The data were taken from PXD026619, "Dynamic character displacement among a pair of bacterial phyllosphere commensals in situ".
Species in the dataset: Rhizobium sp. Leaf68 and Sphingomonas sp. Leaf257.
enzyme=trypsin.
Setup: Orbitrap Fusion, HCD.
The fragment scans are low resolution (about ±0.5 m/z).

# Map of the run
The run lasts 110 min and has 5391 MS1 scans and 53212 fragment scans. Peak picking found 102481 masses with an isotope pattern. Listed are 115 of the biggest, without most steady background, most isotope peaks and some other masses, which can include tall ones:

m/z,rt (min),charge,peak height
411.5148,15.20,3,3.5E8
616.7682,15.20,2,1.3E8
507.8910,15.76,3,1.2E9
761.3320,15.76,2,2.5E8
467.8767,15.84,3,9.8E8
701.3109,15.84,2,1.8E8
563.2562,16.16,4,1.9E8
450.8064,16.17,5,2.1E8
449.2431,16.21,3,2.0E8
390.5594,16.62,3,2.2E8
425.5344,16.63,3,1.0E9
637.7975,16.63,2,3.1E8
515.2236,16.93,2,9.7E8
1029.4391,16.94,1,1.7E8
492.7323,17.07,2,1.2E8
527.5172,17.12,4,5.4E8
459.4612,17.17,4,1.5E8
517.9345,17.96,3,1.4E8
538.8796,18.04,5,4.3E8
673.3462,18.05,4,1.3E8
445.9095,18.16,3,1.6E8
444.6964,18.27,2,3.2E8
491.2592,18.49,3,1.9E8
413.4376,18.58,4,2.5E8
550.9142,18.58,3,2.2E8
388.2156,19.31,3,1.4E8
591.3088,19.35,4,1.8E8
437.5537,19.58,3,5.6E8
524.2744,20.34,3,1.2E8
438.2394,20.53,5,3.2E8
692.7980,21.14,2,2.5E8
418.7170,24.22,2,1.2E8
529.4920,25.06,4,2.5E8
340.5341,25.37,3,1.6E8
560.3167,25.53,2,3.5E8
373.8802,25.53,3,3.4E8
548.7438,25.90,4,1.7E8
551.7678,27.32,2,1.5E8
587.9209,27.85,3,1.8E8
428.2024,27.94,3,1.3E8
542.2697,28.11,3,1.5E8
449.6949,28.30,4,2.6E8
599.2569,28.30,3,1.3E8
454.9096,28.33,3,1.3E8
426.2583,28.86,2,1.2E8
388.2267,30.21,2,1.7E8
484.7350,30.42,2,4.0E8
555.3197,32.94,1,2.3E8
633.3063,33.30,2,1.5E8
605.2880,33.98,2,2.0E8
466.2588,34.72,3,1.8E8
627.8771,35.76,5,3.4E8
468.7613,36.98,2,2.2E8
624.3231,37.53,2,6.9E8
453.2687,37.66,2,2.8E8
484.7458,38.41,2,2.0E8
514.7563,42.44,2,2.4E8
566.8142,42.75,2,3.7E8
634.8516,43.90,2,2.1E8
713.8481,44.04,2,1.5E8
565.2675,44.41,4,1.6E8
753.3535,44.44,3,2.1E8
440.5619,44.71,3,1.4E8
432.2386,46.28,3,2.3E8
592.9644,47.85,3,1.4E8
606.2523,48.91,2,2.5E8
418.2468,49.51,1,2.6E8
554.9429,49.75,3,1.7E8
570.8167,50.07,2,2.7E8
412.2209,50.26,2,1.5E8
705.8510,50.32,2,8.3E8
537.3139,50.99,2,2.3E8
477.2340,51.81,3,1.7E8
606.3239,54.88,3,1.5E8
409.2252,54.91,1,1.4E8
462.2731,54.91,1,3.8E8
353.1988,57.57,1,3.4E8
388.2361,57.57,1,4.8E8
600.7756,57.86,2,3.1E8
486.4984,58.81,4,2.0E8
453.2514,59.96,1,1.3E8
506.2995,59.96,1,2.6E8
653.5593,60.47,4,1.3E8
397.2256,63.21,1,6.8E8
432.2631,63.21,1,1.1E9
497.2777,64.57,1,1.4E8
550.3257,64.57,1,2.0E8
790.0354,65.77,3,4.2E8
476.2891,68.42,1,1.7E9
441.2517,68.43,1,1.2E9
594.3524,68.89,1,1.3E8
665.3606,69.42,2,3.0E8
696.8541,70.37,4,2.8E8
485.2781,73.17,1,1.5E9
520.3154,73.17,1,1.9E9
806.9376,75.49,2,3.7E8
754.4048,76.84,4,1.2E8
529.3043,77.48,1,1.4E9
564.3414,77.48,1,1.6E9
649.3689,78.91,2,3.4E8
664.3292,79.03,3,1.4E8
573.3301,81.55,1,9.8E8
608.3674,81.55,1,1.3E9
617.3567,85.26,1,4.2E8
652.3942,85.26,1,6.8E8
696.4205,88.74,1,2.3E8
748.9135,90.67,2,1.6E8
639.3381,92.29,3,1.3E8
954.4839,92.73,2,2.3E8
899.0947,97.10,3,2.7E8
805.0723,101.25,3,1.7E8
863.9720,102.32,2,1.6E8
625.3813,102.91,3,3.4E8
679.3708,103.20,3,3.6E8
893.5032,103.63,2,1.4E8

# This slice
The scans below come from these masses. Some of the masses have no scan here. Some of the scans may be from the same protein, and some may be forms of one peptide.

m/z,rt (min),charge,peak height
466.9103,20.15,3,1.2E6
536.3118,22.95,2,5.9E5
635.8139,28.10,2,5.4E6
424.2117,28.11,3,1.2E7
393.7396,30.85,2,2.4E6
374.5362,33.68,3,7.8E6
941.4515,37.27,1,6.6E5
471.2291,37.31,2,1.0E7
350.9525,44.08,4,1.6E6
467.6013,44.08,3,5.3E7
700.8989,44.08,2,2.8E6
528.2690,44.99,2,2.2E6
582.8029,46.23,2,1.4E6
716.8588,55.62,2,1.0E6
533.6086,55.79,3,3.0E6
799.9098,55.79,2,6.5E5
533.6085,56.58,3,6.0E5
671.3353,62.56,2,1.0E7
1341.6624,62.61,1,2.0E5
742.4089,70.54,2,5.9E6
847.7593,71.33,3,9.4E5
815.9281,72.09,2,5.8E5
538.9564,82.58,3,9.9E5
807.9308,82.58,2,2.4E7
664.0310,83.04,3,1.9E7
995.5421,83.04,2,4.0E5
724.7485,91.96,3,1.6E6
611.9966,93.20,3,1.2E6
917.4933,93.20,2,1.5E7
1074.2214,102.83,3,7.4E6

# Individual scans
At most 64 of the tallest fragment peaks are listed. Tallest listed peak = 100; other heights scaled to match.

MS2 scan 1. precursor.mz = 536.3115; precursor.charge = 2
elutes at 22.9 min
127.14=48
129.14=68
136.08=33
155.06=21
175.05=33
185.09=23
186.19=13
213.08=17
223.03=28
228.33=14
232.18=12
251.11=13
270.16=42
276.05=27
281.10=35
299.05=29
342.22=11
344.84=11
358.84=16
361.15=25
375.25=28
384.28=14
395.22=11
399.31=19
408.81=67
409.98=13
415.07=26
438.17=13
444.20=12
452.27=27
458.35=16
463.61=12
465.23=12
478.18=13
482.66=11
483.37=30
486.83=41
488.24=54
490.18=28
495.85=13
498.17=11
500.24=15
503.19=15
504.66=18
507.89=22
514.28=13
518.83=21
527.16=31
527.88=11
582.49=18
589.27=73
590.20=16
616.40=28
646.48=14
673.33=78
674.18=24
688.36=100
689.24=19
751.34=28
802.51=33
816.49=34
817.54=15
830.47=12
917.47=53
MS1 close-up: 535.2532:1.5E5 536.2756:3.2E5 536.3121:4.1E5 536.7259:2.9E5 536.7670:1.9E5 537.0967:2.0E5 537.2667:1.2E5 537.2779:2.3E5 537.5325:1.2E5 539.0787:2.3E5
Peak annotations: y1+ +R = 175.05, y3+ +GE = 361.15, y4+ +E = 490.18, y5+ +V = 589.27, y6+ +V = 688.36, y6++ = 344.84, y7+ +K = 816.49, y7++ = 408.81, y8++ +V = 458.35, y9++ +G = 486.83, b4+ = 384.28, b5+ +V = 483.37, b6+ +V = 582.49, b5-H2O+ = 465.23, a2+ = 129.14, prec-H2O++ = 527.16, y5+ isotope = 590.20, y6+ isotope = 689.24, y7+ isotope = 817.54
Peptide candidates:
1. VGVKVVEGER (confidence 99%)

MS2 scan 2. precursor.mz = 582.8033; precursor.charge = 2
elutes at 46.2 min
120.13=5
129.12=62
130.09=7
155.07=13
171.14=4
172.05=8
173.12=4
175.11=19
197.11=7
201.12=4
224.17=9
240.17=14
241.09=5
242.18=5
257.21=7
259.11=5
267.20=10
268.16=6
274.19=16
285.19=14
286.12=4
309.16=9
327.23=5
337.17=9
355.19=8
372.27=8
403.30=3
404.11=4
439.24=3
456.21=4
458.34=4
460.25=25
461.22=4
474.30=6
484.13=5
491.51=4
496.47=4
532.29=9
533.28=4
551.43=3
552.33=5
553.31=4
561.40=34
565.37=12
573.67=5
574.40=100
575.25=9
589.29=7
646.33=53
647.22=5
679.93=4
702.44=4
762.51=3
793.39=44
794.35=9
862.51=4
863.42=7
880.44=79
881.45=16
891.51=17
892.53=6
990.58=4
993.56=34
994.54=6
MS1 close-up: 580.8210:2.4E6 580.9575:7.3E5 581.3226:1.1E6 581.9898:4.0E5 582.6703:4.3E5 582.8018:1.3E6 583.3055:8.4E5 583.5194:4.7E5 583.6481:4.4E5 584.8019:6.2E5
Peak annotations: y1+ +R = 175.11, y3+ +VE = 403.30, y4+ +G = 460.25, y5+ +E = 589.29, y6+ +G = 646.33, y7+ +F = 793.39, y8+ +S = 880.44, y9+ +I = 993.56, b1+ +[+43.0058]-K = 172.05, b2+ +I = 285.19, b3+ +S = 372.27, b7+ = 762.51, b9+ +VE = 990.58, y8-H2O+ = 862.51, y8-NH3+ = 863.42, b2-H2O+ = 267.20, b3-NH3+ = 355.19, a2+ = 257.21, imm F = 120.13, y4+ isotope = 461.22, y6+ isotope = 647.22, y7+ isotope = 794.35, y8+ isotope = 881.45, y9+ isotope = 994.54
Peptide candidates:
1. [+43.0058]-KISFGEGVER (confidence 85%)

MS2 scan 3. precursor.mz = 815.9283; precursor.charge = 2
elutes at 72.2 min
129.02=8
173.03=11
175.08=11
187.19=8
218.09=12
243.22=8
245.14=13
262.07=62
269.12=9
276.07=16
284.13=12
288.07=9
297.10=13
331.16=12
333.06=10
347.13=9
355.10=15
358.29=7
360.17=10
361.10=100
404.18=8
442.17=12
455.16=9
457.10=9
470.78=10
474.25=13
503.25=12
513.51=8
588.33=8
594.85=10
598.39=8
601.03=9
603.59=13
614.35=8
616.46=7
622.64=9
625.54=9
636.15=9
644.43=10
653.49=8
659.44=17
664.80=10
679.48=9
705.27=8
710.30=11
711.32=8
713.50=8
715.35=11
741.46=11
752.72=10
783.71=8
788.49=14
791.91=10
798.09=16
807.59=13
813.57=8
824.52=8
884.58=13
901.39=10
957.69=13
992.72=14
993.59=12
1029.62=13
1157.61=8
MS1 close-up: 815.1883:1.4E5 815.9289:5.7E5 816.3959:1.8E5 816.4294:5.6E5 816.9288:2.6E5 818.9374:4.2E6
Peak annotations: y2+ +AK = 218.09, y3+ +I = 331.16, y5+ +EQ = 588.33, y6+ +A = 659.44, y7+ +E = 788.49, y8+ +I = 901.39, y9+ +Q = 1029.62, y10+ +Q = 1157.61, b2+ +M[+15.9949]N = 262.07, b3+ +V = 361.10, b4+ +I = 474.25, y1-H2O+ = 129.02, b2-NH3+ = 245.14, b4-NH3+ = 457.10, b6-NH3+ = 713.50, a3+ = 333.06, y4-NH3+ or y8-H2O++ = 442.17
Peptide candidates:
1. M[+15.9949]NVIQQIEAEQIAK (confidence 99%)

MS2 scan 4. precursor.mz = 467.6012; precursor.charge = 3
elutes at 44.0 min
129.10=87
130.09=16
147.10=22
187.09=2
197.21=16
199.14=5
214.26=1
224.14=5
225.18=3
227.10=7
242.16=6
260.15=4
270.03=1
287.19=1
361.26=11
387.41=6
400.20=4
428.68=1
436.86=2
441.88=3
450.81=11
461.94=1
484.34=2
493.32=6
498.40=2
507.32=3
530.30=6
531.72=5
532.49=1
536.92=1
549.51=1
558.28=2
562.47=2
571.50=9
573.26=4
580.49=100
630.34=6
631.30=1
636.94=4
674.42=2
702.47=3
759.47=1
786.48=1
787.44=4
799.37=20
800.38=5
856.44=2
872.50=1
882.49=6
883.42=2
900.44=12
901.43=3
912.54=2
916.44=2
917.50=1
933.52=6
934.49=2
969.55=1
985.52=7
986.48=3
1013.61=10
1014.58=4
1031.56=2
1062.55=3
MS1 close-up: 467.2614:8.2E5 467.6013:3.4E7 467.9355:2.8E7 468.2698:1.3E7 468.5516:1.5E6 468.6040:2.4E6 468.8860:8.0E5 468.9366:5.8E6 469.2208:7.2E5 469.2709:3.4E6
Peak annotations: y1+ +K = 147.10, y2+ +L = 260.15, y3+ +T = 361.26, y6+ +PGD = 630.34, y7+ +R = 786.48, y8+ +F = 933.52, y9+ +E = 1062.55, y9++ = 531.72, y10++ +P = 580.49, y11++ +I = 636.94, y1-H2O+ = 129.10, y8-NH3+ = 916.44, b2-H2O+ = 224.14, b10++ or y10-H2O++ = 571.50, y6+ isotope = 631.30, y8-NH3+ isotope = 917.50, y8+ isotope = 934.49
Peptide candidates:
1. KIPEFRPGDTLK (confidence 98%)

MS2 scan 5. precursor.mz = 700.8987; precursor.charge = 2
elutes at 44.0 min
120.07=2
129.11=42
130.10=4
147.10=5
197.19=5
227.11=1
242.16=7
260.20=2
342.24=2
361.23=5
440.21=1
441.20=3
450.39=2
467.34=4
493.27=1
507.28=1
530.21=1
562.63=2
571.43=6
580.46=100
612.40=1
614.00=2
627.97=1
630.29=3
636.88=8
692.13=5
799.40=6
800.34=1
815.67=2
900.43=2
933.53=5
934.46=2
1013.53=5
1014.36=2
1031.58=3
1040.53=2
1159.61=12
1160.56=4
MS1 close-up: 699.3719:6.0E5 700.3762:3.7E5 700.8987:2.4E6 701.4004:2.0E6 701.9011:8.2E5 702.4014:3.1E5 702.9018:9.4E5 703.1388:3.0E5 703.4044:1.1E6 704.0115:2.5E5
The same neutral mass as scan 4, in a different charge state and at about the same time. Recurring here: scan 4's y1+, y2+, y3+, y6+, y8+, y10++ and y11++.
Peak annotations: y1+ +K = 147.10, y2+ +L = 260.20, y3+ +T = 361.23, y6+ +PGD = 630.29, y8+ +FR = 933.53, y8++ = 467.34, y10+ +PE = 1159.61, y10++ = 580.46, y11++ +I = 636.88, b9+ = 1040.53, y1-H2O+ = 129.11, prec-H2O++ = 692.13, imm F = 120.07, y8+ isotope = 934.46, y10+ isotope = 1160.56
Peptide candidates:
1. KIPEFRPGDTLK (confidence 99%)

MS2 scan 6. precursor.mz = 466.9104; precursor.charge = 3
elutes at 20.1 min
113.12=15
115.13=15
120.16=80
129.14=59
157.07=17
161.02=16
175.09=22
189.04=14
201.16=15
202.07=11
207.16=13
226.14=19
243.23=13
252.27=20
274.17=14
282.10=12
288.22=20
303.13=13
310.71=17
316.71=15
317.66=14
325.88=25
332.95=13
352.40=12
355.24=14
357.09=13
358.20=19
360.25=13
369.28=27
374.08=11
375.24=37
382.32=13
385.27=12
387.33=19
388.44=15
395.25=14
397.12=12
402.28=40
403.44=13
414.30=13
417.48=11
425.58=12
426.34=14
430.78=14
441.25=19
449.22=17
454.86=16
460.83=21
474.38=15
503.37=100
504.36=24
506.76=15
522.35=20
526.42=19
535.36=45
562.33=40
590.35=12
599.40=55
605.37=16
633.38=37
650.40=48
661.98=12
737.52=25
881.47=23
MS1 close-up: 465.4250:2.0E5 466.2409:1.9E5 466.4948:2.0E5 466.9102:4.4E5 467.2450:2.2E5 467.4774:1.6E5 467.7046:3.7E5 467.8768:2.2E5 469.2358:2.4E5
Peak annotations: y2+ +RK = 303.13, y3+ +V = 402.28, y4+ +T = 503.37, y5+ +F = 650.40, y5++ = 325.88, y6+ +S = 737.52, y8+ +GS = 881.47, y8++ = 441.25, y9++ +M = 506.76, y10++ +G = 535.36, y11++ +K = 599.40, b6++ = 288.22, b8++ +SS = 375.24, y1-H2O+ = 129.14, y3-NH3+ = 385.27, y5-NH3+ = 633.38, y6++ or b4-H2O+ = 369.28, imm F = 120.16, y3+ isotope = 403.44, y4+ isotope = 504.36
Peptide candidates:
1. SNKGMGSSFTVRK (confidence 99%)

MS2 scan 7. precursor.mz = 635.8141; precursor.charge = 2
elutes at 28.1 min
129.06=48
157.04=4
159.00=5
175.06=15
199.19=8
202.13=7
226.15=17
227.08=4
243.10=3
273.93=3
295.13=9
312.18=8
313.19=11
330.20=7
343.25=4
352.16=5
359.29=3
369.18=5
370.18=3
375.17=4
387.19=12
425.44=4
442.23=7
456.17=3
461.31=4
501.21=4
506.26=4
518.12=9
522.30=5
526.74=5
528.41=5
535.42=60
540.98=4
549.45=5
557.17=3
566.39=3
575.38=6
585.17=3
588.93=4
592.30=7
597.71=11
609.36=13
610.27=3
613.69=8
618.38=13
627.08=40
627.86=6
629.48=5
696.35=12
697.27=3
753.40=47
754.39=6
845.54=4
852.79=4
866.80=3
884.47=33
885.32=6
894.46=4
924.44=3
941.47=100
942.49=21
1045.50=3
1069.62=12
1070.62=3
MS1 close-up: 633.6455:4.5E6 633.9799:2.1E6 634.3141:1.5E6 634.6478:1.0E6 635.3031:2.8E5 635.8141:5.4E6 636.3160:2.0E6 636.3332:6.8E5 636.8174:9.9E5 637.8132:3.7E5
Compared with scan 6, this peptide measures about 128.10 Da lighter. Shifted by that mass: that scan's y2+ to 175.06 (y1+ here), y4+ to 375.17 (y3+ here), y5+ to 522.30 (y4+ here), y6+ to 609.36 (y5+ here), y8+ to 753.40 (y7+ here).
Peak annotations: y1+ +R = 175.06, y3+ +TV = 375.17, y4+ +F = 522.30, y5+ +S = 609.36, y6+ +S = 696.35, y7+ +G = 753.40, y8+ +M = 884.47, y9+ +G = 941.47, y10+ +K = 1069.62, y10++ = 535.42, b2+ +SN = 202.13, b3+ +K = 330.20, b4+ +G = 387.19, b5+ +M = 518.12, b6+ +G = 575.38, y1-H2O+ = 157.04, y9-NH3+ = 924.44, b3-H2O+ = 312.18, b3-NH3+ = 313.19, b4-H2O+ = 369.18, b5-NH3+ = 501.21, b6-H2O+ = 557.17, a4+ = 359.29, prec-H2O++ = 627.08, y5+ isotope = 610.27, y6+ isotope = 697.27, y7+ isotope = 754.39, y8+ isotope = 885.32, y9+ isotope = 942.49, y10+ isotope = 1070.62
Peptide candidates:
1. SNKGMGSSFTVR (confidence 99%)

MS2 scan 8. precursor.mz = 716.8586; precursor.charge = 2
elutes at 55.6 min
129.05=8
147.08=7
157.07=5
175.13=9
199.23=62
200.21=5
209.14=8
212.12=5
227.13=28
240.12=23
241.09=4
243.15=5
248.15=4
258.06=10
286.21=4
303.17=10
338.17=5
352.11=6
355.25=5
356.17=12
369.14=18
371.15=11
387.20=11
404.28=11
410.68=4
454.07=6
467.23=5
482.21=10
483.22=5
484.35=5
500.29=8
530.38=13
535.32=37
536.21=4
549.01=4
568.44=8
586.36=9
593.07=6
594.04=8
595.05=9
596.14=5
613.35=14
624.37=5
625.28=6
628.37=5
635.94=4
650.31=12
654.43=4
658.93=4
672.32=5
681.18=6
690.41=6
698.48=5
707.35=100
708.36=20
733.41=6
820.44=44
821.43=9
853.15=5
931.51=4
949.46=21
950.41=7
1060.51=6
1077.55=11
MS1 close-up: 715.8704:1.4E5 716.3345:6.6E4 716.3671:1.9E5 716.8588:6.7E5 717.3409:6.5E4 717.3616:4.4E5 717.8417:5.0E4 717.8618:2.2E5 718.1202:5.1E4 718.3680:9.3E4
Peak annotations: y1+ +R = 175.13, y2+ +Q = 303.17, y3+ +T = 404.28, y4+ +M = 535.32, y5+ +D = 650.31, y6+ +G = 707.35, y7+ +I = 820.44, y7++ = 410.68, y8+ +E = 949.46, y9+ +Q = 1077.55, b2+ +LI = 227.13, b3+ +E = 356.17, b4+ +Q = 484.35, b5+ +E = 613.35, y1-H2O+ = 157.07, y2-NH3+ = 286.21, y3-NH3+ = 387.20, y6-NH3+ = 690.41, y8-H2O+ = 931.51, y9-NH3+ = 1060.51, y9-H2O++ = 530.38, b2-H2O+ = 209.14, b3-H2O+ = 338.17, b4-NH3+ = 467.23, a2+ = 199.23, a6+ = 698.48, y4+ isotope = 536.21, y6+ isotope = 708.36, y7+ isotope = 821.43, y8+ isotope = 950.41
Peptide candidates:
1. LIEQEIGDMTQR (confidence 99%)

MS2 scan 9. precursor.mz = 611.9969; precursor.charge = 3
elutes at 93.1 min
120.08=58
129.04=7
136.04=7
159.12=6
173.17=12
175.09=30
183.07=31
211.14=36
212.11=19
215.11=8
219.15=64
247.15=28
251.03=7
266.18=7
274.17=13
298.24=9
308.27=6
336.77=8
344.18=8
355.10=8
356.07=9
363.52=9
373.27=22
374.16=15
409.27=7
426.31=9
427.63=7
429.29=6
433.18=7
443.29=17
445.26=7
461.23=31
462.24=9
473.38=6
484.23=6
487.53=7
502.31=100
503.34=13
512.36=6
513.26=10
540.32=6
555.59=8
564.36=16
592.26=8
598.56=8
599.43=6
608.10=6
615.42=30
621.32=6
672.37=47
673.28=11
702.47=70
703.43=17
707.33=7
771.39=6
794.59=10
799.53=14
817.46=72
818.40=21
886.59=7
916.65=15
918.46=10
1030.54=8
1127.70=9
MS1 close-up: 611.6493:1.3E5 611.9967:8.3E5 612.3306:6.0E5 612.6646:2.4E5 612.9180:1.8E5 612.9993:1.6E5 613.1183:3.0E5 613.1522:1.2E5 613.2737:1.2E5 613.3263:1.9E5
Peak annotations: y1+ +R = 175.09, y2+ +V = 274.17, y3+ +V = 373.27, y4+ +E = 502.31, y5+ +I = 615.42, y5++ = 308.27, y6+ +S = 702.47, y7+ +D = 817.46, y7++ = 409.27, y8+ +V = 916.65, y9+ +N = 1030.54, y10+ +P = 1127.70, y10++ = 564.36, y11++ +S = 608.10, y14++ +PLY = 794.59, b2+ +VF = 247.15, b3+ +P = 344.18, b6+ +LYS = 707.33, b8+ +PN = 918.46, y4-H2O+ = 484.23, y7-H2O+ = 799.53, a2+ = 219.15, a4+ = 429.29, imm F = 120.08, imm Y = 136.04, y4+ isotope = 503.34, y6+ isotope = 703.43, y7+ isotope = 818.40
Peptide candidates:
1. VFPLYSPNVDSIEVVR (confidence 99%)

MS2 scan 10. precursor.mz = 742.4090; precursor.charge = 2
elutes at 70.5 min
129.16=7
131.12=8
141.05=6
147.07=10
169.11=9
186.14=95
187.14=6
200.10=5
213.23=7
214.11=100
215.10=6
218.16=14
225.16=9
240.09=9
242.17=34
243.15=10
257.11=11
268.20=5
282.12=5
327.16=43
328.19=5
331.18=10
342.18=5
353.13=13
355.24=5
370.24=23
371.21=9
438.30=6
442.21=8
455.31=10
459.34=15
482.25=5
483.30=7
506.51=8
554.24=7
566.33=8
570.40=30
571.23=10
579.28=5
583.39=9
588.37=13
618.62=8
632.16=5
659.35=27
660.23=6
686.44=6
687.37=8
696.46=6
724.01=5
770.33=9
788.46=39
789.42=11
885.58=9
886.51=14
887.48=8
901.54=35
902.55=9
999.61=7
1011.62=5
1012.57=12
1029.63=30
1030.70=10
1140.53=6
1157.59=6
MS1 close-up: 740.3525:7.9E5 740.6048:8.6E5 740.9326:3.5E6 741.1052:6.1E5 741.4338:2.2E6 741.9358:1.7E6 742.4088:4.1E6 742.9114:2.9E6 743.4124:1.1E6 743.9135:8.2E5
Against scan 3, this peptide measures about 147.04 Da lighter. Recurring here: that scan's y2+, y3+, y5+, y6+, y7+, y8+, y9+ and y10+. Moved by the same mass: that scan's b3+ to 214.11 (b2+ here), b4+ to 327.16 (b3+ here).
Peak annotations: y1+ +K = 147.07, y2+ +A = 218.16, y3+ +I = 331.18, y4+ +Q = 459.34, y5+ +E = 588.37, y6+ +A = 659.35, y7+ +E = 788.46, y8+ +I = 901.54, y9+ +Q = 1029.63, y10+ +Q = 1157.59, y10++ = 579.28, b2+ +NV = 214.11, b3+ +I = 327.16, b4+ +Q = 455.31, b5+ +Q = 583.39, b6+ +I = 696.46, y1-H2O+ = 129.16, y2-H2O+ = 200.10, y9-H2O+ = 1011.62, y9-NH3+ = 1012.57, y9-H2O++ = 506.51, y10-NH3+ = 1140.53, b4-NH3+ = 438.30, b5-NH3+ = 566.33, a2+ = 186.14, y4-NH3+ or y8-H2O++ = 442.21, y5-H2O+ or y10-H2O++ = 570.40, y6+ isotope = 660.23, y7+ isotope = 789.42, y8+ isotope = 902.55, y9+ isotope = 1030.70
Peptide candidates:
1. NVIQQIEAEQIAK (confidence 99%)

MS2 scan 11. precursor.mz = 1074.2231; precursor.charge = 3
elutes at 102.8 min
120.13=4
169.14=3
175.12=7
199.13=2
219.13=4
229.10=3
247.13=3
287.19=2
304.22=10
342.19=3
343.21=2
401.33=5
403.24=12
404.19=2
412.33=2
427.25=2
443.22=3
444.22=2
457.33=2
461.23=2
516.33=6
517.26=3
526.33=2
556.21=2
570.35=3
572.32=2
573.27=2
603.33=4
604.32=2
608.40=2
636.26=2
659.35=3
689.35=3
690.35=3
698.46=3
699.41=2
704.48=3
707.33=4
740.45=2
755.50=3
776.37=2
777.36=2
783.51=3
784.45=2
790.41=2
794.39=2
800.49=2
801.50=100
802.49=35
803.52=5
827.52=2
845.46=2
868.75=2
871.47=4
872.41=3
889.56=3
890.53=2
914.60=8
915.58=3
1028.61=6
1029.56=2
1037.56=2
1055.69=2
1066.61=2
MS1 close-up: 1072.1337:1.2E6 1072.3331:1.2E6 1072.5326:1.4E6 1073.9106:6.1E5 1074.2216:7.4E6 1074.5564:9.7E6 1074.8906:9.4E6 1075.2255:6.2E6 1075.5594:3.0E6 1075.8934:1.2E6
Peak annotations: nothing assigned
Peptide candidates: none found

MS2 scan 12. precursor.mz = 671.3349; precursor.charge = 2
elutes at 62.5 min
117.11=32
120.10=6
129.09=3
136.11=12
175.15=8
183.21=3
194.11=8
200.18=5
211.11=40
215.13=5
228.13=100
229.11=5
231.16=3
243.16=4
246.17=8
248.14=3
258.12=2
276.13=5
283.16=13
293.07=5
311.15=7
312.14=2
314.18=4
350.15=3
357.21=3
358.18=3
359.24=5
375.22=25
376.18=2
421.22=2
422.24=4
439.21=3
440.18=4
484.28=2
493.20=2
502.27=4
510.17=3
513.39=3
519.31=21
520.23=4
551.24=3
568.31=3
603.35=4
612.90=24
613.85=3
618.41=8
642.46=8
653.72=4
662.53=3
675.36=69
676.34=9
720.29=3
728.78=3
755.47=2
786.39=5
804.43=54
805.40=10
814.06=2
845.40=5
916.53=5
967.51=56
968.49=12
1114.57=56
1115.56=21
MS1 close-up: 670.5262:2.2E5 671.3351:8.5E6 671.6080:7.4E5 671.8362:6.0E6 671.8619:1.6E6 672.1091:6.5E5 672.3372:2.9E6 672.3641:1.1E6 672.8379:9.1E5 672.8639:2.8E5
Peak annotations: y1+ +R = 175.15, y2+ +A = 246.17, y3+ +I = 359.24, y4+ +C[+57.0215] = 519.31, y5+ +V = 618.41, y6+ +G = 675.36, y7+ +E = 804.43, y8+ +Y = 967.51, y8++ = 484.28, y9+ +F = 1114.57, b2+ +VQ = 228.13, b3+ +F = 375.22, y4-NH3+ = 502.27, y7-H2O+ = 786.39, y10-H2O++ = 612.90, b2-NH3+ = 211.11, b3-H2O+ = 357.21, b3-NH3+ = 358.18, a2+ = 200.18, imm F = 120.10, imm Y = 136.11, b3+ isotope = 376.18, y6+ isotope = 676.34, y8+ isotope = 968.49, y9+ isotope = 1115.56
Peptide candidates:
1. VQFYEGVC[+57.0215]IAR (confidence 99%)

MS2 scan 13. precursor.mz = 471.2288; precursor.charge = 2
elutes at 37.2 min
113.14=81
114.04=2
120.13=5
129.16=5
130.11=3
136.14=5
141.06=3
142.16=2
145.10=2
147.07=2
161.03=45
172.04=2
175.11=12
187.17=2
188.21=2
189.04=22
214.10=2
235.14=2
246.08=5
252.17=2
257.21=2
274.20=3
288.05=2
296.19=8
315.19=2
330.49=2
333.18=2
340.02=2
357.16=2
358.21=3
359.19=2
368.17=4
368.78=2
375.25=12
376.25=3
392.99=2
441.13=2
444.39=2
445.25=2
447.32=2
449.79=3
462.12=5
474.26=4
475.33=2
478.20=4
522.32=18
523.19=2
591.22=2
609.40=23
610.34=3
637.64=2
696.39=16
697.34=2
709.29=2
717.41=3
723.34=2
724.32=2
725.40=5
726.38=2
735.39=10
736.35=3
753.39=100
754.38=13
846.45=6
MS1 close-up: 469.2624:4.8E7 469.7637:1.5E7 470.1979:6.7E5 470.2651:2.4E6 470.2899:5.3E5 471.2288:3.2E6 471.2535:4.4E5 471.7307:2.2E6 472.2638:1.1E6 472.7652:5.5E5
Against scan 7, this peptide measures about 329.17 Da lighter. Recurring here: that scan's y1+, y3+, y4+, y5+, y6+ and y7+. Moved by the same mass: scan 7's b5+ to 189.04 (b2+ here), b6+ to 246.08 (b3+ here).
Peak annotations: y1+ +R = 175.11, y2+ +V = 274.20, y3+ +T = 375.25, y4+ +F = 522.32, y5+ +S = 609.40, y6+ +S = 696.39, y7+ +G = 753.39, b2+ +GM = 189.04, b3+ +G = 246.08, b4+ +S = 333.18, y2-NH3+ = 257.21, y3-NH3+ = 358.21, y5-H2O++ = 296.19, y7-H2O+ = 735.39, a2+ = 161.03, imm F = 120.13, y3+ isotope = 376.25, y4+ isotope = 523.19, y5+ isotope = 610.34, y6+ isotope = 697.34, y7+ isotope = 754.38
Peptide candidates:
1. GMGSSFTVR (confidence 99%)

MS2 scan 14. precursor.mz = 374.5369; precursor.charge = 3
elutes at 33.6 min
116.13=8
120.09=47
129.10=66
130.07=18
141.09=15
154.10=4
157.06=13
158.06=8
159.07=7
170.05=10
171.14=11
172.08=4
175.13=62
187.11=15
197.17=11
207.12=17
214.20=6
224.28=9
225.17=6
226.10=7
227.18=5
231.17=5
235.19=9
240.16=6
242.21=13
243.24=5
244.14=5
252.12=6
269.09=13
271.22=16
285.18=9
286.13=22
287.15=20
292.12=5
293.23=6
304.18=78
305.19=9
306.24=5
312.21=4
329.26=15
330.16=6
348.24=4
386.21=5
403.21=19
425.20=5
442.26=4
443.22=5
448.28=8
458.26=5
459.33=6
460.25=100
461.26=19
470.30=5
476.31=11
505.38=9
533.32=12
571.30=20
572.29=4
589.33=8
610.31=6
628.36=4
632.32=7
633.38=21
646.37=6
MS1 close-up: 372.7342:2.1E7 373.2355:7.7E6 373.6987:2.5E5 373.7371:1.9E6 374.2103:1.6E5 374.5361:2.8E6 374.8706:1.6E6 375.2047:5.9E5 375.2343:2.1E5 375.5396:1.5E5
Compared with scan 2, the neutral mass is about 43.00 Da lighter. The peaks in common include that scan's y1+, y3+, y4+, y5+ and y6+. Moved by the same mass: scan 2's b2+ to 242.21, b3+ to 329.26.
Peak annotations: y1+ +R = 175.13, y2+ +E = 304.18, y3+ +V = 403.21, y4+ +G = 460.25, y5+ +E = 589.33, y6+ +G = 646.37, b2+ +KI = 242.21, b3+ +S = 329.26, b4+ +F = 476.31, b5+ +G = 533.32, y3-NH3+ = 386.21, y4-H2O+ = 442.26, y4-NH3+ = 443.22, y5-H2O+ = 571.30, b2-H2O+ = 224.28, b3-NH3+ = 312.21, b4-H2O+ = 458.26, a2+ = 214.20, y2-H2O+ or y5-H2O++ = 286.13, imm F = 120.09, y4+ isotope = 461.26
Peptide candidates:
1. KISFGEGVER (confidence 99%)

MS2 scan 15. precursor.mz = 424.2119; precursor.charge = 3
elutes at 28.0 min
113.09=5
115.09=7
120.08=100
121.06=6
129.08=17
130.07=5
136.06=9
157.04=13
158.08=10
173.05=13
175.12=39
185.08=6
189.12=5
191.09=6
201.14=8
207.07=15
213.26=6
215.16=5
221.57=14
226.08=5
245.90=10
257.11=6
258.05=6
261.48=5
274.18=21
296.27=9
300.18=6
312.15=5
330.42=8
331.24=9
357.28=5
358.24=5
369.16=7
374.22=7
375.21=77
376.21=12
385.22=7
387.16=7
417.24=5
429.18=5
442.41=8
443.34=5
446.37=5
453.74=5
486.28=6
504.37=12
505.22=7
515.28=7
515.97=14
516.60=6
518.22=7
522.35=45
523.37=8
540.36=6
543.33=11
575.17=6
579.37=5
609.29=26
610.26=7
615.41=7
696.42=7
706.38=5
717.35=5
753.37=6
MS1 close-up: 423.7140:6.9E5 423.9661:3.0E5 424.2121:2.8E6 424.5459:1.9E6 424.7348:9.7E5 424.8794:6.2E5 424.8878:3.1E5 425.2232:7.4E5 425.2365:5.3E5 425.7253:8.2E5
The same neutral mass as scan 7, at another charge and at about the same time. Recurring here: scan 7's b5+, b6+, y1+, y3+, y4+, y5+, y6+ and y7+.
Peak annotations: y1+ +R = 175.12, y2+ +V = 274.18, y3+ +T = 375.21, y4+ +F = 522.35, y5+ +S = 609.29, y6+ +S = 696.42, y7+ +G = 753.37, b4+ = 387.16, b5+ +M = 518.22, b6+ +G = 575.17, y4-H2O+ = 504.37, b3-H2O+ = 312.15, imm F = 120.08, y3+ isotope = 376.21, y4+ isotope = 523.37, y5+ isotope = 610.26
Peptide candidates:
1. SNKGMGSSFTVR (confidence 99%)

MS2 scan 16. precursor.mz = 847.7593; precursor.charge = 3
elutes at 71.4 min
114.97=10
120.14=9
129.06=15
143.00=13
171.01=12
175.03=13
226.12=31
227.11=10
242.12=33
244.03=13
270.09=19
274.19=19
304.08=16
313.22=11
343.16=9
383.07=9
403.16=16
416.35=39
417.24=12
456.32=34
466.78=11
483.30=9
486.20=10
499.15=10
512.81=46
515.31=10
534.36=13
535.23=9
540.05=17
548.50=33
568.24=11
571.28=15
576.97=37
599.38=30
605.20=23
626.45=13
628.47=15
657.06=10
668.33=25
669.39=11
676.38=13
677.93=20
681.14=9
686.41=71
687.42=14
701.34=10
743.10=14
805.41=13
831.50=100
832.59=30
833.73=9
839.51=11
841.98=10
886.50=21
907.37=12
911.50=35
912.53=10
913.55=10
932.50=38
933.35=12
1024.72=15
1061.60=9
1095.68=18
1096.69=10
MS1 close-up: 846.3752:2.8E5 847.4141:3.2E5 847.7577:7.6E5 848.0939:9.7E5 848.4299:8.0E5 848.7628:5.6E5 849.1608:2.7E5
Peak annotations: y1+ +R = 175.03, y2+ +V = 274.19, y3+ +E = 403.16, y4+ +M = 534.36, y5+ +A = 605.20, y7+ +PE = 831.50, y7++ = 416.35, y8+ +T = 932.50, y8++ = 466.78, y9+ +E = 1061.60, b4+ = 486.20, b5+ +L = 599.38, b6+ +S = 686.41, b8+ +PQ = 911.50, b8++ = 456.32, b9+ +L = 1024.72, b9++ = 512.81, b10+ +A = 1095.68, b10++ = 548.50, b11++ +G = 576.97, b12++ +V = 626.45, b15++ +DNE = 805.41, a2+ = 242.12, prec-H2O+++ = 841.98, b6+ isotope = 687.42, y7+ isotope = 832.59, b8+ isotope = 912.53, y8+ isotope = 933.35, b10+ isotope = 1096.69
Peptide candidates:
1. RLDTLSPQLAGVDNETPEAMEVR (confidence 99%)

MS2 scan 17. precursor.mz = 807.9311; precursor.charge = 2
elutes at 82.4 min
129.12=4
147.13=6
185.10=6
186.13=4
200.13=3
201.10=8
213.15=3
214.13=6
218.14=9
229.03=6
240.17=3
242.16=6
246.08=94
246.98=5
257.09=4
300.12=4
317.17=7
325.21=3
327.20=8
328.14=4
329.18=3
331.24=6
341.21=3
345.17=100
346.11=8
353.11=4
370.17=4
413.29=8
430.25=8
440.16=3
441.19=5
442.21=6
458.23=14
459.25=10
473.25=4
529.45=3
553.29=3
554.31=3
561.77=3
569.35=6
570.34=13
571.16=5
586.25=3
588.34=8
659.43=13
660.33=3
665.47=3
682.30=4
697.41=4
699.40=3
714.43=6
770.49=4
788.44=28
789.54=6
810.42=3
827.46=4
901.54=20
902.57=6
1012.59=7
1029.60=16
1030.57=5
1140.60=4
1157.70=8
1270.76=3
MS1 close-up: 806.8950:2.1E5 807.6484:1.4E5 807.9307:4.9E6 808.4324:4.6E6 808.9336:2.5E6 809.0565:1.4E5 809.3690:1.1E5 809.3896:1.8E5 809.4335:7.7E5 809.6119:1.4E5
Relative to scan 3, this peptide measures about 15.99 Da lighter. Shared peaks include scan 3's y3+, y5+, y6+, y7+, y8+, y9+ and y10+. Shifted by that mass: scan 3's b2+ to 246.08, b3+ to 345.17, b4+ to 458.23.
Peak annotations: y1+ +K = 147.13, y3+ +IA = 331.24, y5+ +EQ = 588.34, y6+ +A = 659.43, y7+ +E = 788.44, y8+ +I = 901.54, y9+ +Q = 1029.60, y10+ +Q = 1157.70, y11+ +I = 1270.76, b2+ +MN = 246.08, b3+ +V = 345.17, b4+ +I = 458.23, b5+ +Q = 586.25, b6+ +Q = 714.43, b7+ +I = 827.46, y1-H2O+ = 129.12, y2-H2O+ = 200.13, y2-NH3+ = 201.10, y7-H2O+ = 770.49, y9-NH3+ = 1012.59, y10-NH3+ = 1140.60, b2-NH3+ = 229.03, b3-H2O+ = 327.20, b4-H2O+ = 440.16, b4-NH3+ = 441.19, b5-NH3+ = 569.35, b6-NH3+ = 697.41, b7-NH3+ = 810.42, a3+ = 317.17, a4+ = 430.25, y2+ or a2+ = 218.14, y5-H2O+ or y10-H2O++ = 570.34, y6+ isotope = 660.33, y7+ isotope = 789.54, y8+ isotope = 902.57, y9+ isotope = 1030.57
Peptide candidates:
1. MNVIQQIEAEQIAK (confidence 99%)

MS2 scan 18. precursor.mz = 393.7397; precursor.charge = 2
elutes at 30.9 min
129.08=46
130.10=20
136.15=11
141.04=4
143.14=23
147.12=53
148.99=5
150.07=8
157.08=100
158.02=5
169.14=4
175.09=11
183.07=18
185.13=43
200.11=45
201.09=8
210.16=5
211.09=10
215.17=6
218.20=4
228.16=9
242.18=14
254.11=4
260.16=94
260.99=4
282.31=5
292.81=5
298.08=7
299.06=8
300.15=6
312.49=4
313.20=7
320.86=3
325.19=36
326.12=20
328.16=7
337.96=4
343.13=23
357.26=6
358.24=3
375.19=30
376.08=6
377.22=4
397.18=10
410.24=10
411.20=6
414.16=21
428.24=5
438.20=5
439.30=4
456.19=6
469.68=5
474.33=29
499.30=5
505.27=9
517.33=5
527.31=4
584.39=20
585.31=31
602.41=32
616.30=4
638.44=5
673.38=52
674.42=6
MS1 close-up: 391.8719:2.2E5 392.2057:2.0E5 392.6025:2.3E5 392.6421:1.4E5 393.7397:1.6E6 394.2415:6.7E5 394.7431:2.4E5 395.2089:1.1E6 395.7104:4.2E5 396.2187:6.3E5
Peak annotations: y1+ +K = 147.12, y2+ +I = 260.16, y3+ +D = 375.19, y4+ +V = 474.33, y5+ +Q = 602.41, y6+ +A = 673.38, b2+ +LA = 185.13, b3+ +Q = 313.20, b5+ +VD = 527.31, y1-H2O+ = 129.08, y2-H2O+ = 242.18, y3-H2O+ = 357.26, y4-H2O+ = 456.19, y5-H2O+ = 584.39, a2+ = 157.08, a5+ = 499.30, y3+ isotope = 376.08, y6+ isotope = 674.42
Peptide candidates:
1. LAQVDIK (confidence 95%)

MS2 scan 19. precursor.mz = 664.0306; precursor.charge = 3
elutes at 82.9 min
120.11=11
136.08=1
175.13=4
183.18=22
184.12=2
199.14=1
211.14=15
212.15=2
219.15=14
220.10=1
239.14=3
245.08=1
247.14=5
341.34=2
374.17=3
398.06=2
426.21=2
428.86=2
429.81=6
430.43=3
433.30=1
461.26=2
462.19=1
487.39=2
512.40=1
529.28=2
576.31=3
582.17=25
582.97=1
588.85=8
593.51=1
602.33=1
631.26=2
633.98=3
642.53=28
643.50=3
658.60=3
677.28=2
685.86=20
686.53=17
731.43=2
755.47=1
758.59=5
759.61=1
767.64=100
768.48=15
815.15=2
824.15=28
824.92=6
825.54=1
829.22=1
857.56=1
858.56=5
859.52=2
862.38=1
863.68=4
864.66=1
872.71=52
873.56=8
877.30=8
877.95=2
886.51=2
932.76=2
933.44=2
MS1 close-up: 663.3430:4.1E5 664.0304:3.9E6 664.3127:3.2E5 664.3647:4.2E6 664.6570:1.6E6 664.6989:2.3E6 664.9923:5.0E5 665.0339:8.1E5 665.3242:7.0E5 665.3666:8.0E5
Compared with scan 9, the neutral mass is about 156.10 Da heavier. The peaks in common include that scan's b2+ and y1+. Shifted by that mass, divided by the ion's charge: scan 9's y2+ to 430.43 (y3+ here), y3+ to 529.28 (y4+ here), y6+ to 858.56 (y7+ here), y10++ to 642.53 (y11++ here), y11++ to 685.86 (y12++ here).
Peak annotations: y1+ +R = 175.13, y3+ +VR = 430.43, y4+ +V = 529.28, y7+ +SIE = 858.56, y7++ = 429.81, y11++ = 642.53, y12++ +S = 685.86, y13++ +Y = 767.64, y14++ +L = 824.15, y15++ +P = 872.71, y15+++ = 582.17, y16+++ +F = 631.26, b2+ +VF = 247.14, y13-H2O++ = 758.59, y15-H2O++ = 863.68, a2+ = 219.15, imm F = 120.11, y7+ isotope = 859.52
Peptide candidates:
1. VFPLYSPNVDSIEVVRR (confidence 99%)

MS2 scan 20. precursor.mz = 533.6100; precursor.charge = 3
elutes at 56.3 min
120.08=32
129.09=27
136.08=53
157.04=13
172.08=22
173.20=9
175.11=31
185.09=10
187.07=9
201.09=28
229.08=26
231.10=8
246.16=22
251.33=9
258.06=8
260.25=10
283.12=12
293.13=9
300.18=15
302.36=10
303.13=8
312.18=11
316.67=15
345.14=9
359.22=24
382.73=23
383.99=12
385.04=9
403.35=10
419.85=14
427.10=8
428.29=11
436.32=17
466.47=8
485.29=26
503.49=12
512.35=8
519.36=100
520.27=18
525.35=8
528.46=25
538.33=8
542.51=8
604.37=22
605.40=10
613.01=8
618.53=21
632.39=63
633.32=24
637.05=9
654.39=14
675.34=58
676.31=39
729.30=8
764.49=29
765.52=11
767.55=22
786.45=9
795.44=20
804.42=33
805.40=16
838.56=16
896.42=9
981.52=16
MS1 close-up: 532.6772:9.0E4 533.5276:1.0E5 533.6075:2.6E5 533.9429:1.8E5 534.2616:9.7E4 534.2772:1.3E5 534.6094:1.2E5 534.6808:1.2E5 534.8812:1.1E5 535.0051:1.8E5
Against scan 12, this peptide measures about 257.15 Da heavier. Shared peaks include that scan's y1+, y2+, y3+, y4+, y6+ and y7+. Moved by the same mass: that scan's b2+ to 485.29 (b4+ here), b3+ to 632.39 (b5+ here).
Peak annotations: y1+ +R = 175.11, y2+ +A = 246.16, y3+ +I = 359.22, y4+ +C[+57.0215] = 519.36, y4++ = 260.25, y6+ +GV = 675.34, y7+ +E = 804.42, b4+ = 485.29, b5+ +F = 632.39, b5++ = 316.67, b6+ +Y = 795.44, b8+ +EG = 981.52, a5+ = 604.37, imm F = 120.08, imm Y = 136.08, y4+ isotope = 520.27, b5+ isotope = 633.32, y7+ isotope = 805.40
Peptide candidates:
1. TRVQFYEGVC[+57.0215]IAR (confidence 99%)

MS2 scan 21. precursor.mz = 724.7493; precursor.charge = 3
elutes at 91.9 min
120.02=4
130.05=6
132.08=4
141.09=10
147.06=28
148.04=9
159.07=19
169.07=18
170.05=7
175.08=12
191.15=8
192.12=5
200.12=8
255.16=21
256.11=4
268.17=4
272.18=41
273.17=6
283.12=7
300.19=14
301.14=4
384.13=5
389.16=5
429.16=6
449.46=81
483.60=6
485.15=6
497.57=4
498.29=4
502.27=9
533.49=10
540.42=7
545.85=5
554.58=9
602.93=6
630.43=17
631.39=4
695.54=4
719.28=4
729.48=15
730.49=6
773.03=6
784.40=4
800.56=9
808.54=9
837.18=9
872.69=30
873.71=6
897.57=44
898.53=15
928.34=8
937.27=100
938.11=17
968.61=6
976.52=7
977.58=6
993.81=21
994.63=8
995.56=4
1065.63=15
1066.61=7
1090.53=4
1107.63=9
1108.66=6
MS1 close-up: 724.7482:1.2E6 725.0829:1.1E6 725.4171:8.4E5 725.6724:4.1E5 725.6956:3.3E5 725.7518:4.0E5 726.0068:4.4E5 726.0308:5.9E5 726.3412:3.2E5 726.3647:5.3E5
Peak annotations: y1+ +R = 175.08, y3+ +VD = 389.16, y4+ +L = 502.27, y5+ +Q = 630.43, y6+ +V = 729.48, y7+ +A = 800.56, y8+ +P = 897.57, y8++ = 449.46, y9+ +A = 968.61, y10+ +P = 1065.63, y10++ = 533.49, y14++ = 773.03, y15++ +Q = 837.18, y16++ +A = 872.69, y17++ +E = 937.27, y18++ +L = 993.81, b2+ +WL = 300.19, b3+ +E = 429.16, b6+ +AQR = 784.40, b9+ +PLL = 1107.63, b9++ = 554.58, b10++ +P = 602.93, b8-H2O+ = 976.52, a2+ = 272.18, imm W = 159.07, y5+ isotope = 631.39, y6+ isotope = 730.49, y8+ isotope = 898.53, y10+ isotope = 1066.61, b9+ isotope = 1108.66
Peptide candidates:
1. WLEAQRPLLPAPAVQLVDR (confidence 99%)

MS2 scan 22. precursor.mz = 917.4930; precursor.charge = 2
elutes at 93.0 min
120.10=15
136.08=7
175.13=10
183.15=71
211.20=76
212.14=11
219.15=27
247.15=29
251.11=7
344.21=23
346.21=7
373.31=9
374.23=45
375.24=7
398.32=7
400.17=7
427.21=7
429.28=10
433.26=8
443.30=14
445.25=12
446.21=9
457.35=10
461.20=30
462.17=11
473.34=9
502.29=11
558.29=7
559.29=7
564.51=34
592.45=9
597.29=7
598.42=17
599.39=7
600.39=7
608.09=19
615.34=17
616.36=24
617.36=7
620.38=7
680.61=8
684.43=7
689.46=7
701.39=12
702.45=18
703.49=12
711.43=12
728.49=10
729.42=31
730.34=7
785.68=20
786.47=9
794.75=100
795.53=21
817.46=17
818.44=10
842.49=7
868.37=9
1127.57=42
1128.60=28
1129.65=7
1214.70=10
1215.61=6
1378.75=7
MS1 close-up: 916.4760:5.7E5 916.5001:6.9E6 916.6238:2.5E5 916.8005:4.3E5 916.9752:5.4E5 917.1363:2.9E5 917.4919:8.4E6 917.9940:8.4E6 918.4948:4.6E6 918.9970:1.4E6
The same neutral mass as scan 9, at another charge and at about the same time. The peaks in common include that scan's y4+, y5+, y6+, y7+, y10+, y10++, y11++ and y14++.
Peak annotations: y1+ +R = 175.13, y3+ +VV = 373.31, y4+ +E = 502.29, y5+ +I = 615.34, y6+ +S = 702.45, y7+ +D = 817.46, y10+ +PNV = 1127.57, y10++ = 564.51, y11+ +S = 1214.70, y11++ = 608.09, y14++ +PLY = 794.75, b2+ +VF = 247.15, b3+ +P = 344.21, b4+ +L = 457.35, b5+ +Y = 620.38, y5-H2O+ = 597.29, y5-NH3+ = 598.42, y6-H2O+ = 684.43, a2+ = 219.15, a4+ = 429.28, a5+ = 592.45, imm F = 120.10, imm Y = 136.08, y5-NH3+ isotope = 599.39, y7+ isotope = 818.44, y10+ isotope = 1128.60, y11+ isotope = 1215.61
Peptide candidates:
1. VFPLYSPNVDSIEVVR (confidence 99%)

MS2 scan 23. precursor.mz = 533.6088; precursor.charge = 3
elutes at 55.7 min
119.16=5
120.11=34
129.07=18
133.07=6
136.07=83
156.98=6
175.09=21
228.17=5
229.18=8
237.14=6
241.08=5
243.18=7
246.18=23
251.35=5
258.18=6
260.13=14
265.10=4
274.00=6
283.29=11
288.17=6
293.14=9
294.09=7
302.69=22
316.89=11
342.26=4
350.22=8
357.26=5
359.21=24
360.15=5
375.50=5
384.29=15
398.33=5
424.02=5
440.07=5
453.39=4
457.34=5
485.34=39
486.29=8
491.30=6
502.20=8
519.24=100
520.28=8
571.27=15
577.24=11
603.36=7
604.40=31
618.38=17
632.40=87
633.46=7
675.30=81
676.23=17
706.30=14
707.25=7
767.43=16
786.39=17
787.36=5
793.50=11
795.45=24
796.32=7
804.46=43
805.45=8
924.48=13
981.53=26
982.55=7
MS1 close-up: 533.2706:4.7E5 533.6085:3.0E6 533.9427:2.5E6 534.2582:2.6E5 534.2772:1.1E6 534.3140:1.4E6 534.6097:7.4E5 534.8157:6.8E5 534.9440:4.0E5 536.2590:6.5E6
Same precursor as scan 20. Shared peaks include scan 20's b8+, y1+, y2+, y3+, y4+, y4++, y6+ and y7+.
Peak annotations: y1+ +R = 175.09, y2+ +A = 246.18, y3+ +I = 359.21, y4+ +C[+57.0215] = 519.24, y4++ = 260.13, y5+ +V = 618.38, y6+ +G = 675.30, y7+ +E = 804.46, b2+ +TR = 258.18, b3+ +V = 357.26, b4+ +Q = 485.34, b4++ = 243.18, b5+ +F = 632.40, b5++ = 316.89, b6+ +Y = 795.45, b6++ = 398.33, b7+ +E = 924.48, b8+ +G = 981.53, b8++ = 491.30, y2-H2O+ = 228.17, y2-NH3+ = 229.18, y3-NH3+ = 342.26, y7-H2O+ = 786.39, b2-NH3+ = 241.08, a4+ = 457.34, a5+ = 604.40, imm F = 120.11, imm Y = 136.07, y3+ isotope = 360.15, b4+ isotope = 486.29, y4+ isotope = 520.28, b5+ isotope = 633.46, y6+ isotope = 676.23, b6+ isotope = 796.32, y7+ isotope = 805.45, b8+ isotope = 982.55
Peptide candidates:
1. TRVQFYEGVC[+57.0215]IAR (confidence 99%)

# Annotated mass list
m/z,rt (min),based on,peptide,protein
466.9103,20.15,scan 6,SNKGMGSSFTVRK,rplS
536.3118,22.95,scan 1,VGVKVVEGER,rplS
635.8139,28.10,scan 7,SNKGMGSSFTVR,rplS
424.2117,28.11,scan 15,SNKGMGSSFTVR,rplS
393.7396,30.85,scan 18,LAQVDIK,Uncharacterized protein (A0ABU5LV40)
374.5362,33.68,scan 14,KISFGEGVER,rplS
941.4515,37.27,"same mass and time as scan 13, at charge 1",GMGSSFTVR,rplS
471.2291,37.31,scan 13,GMGSSFTVR,rplS
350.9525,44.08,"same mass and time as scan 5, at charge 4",KIPEFRPGDTLK,rplS
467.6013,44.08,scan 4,KIPEFRPGDTLK,rplS
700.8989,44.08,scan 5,KIPEFRPGDTLK,rplS
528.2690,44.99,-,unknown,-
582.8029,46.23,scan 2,[+43.0058]-KISFGEGVER,rplS
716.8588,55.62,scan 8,LIEQEIGDMTQR,Uncharacterized protein (A0ABU5LV40)
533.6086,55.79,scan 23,TRVQFYEGVC[+57.0215]IAR,rplS
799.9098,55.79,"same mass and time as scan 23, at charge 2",TRVQFYEGVC[+57.0215]IAR,rplS
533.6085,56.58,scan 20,TRVQFYEGVC[+57.0215]IAR,rplS
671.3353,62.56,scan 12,VQFYEGVC[+57.0215]IAR,rplS
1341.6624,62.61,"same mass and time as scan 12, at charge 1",VQFYEGVC[+57.0215]IAR,rplS
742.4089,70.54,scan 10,NVIQQIEAEQIAK,rplS
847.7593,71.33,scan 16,RLDTLSPQLAGVDNETPEAMEVR,Uncharacterized protein (A0ABU5LV40)
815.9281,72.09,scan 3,M[+15.9949]NVIQQIEAEQIAK,rplS
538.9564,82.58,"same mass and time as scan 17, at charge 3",MNVIQQIEAEQIAK,rplS
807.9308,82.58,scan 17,MNVIQQIEAEQIAK,rplS
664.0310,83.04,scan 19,VFPLYSPNVDSIEVVRR,rplS
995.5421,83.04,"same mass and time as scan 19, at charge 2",VFPLYSPNVDSIEVVRR,rplS
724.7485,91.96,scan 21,WLEAQRPLLPAPAVQLVDR,Uncharacterized protein (A0ABU5LV40)
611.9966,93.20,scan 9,VFPLYSPNVDSIEVVR,rplS
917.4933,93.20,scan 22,VFPLYSPNVDSIEVVR,rplS
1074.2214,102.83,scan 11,unknown,-

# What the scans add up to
- Scans 1, 2, 3, 4, 5, 6, 7, 9, 10, 12, 13, 14, 15, 17, 19, 20, 22 and 23: 12 peptides of Large ribosomal subunit protein bL19 (rplS, A0A147J6A2, Sphingomonas sanguinis). These scans cover residues 1-14 and 20-93 of its 130 residues.
- Scans 8, 16, 18 and 21: 4 peptides of Uncharacterized protein (N4G62_16280, A0ABU5LV40, Sphingomonas sanguinis). These scans cover residues 107-113, 122-140, 144-166 and 207-218 of its 244 residues.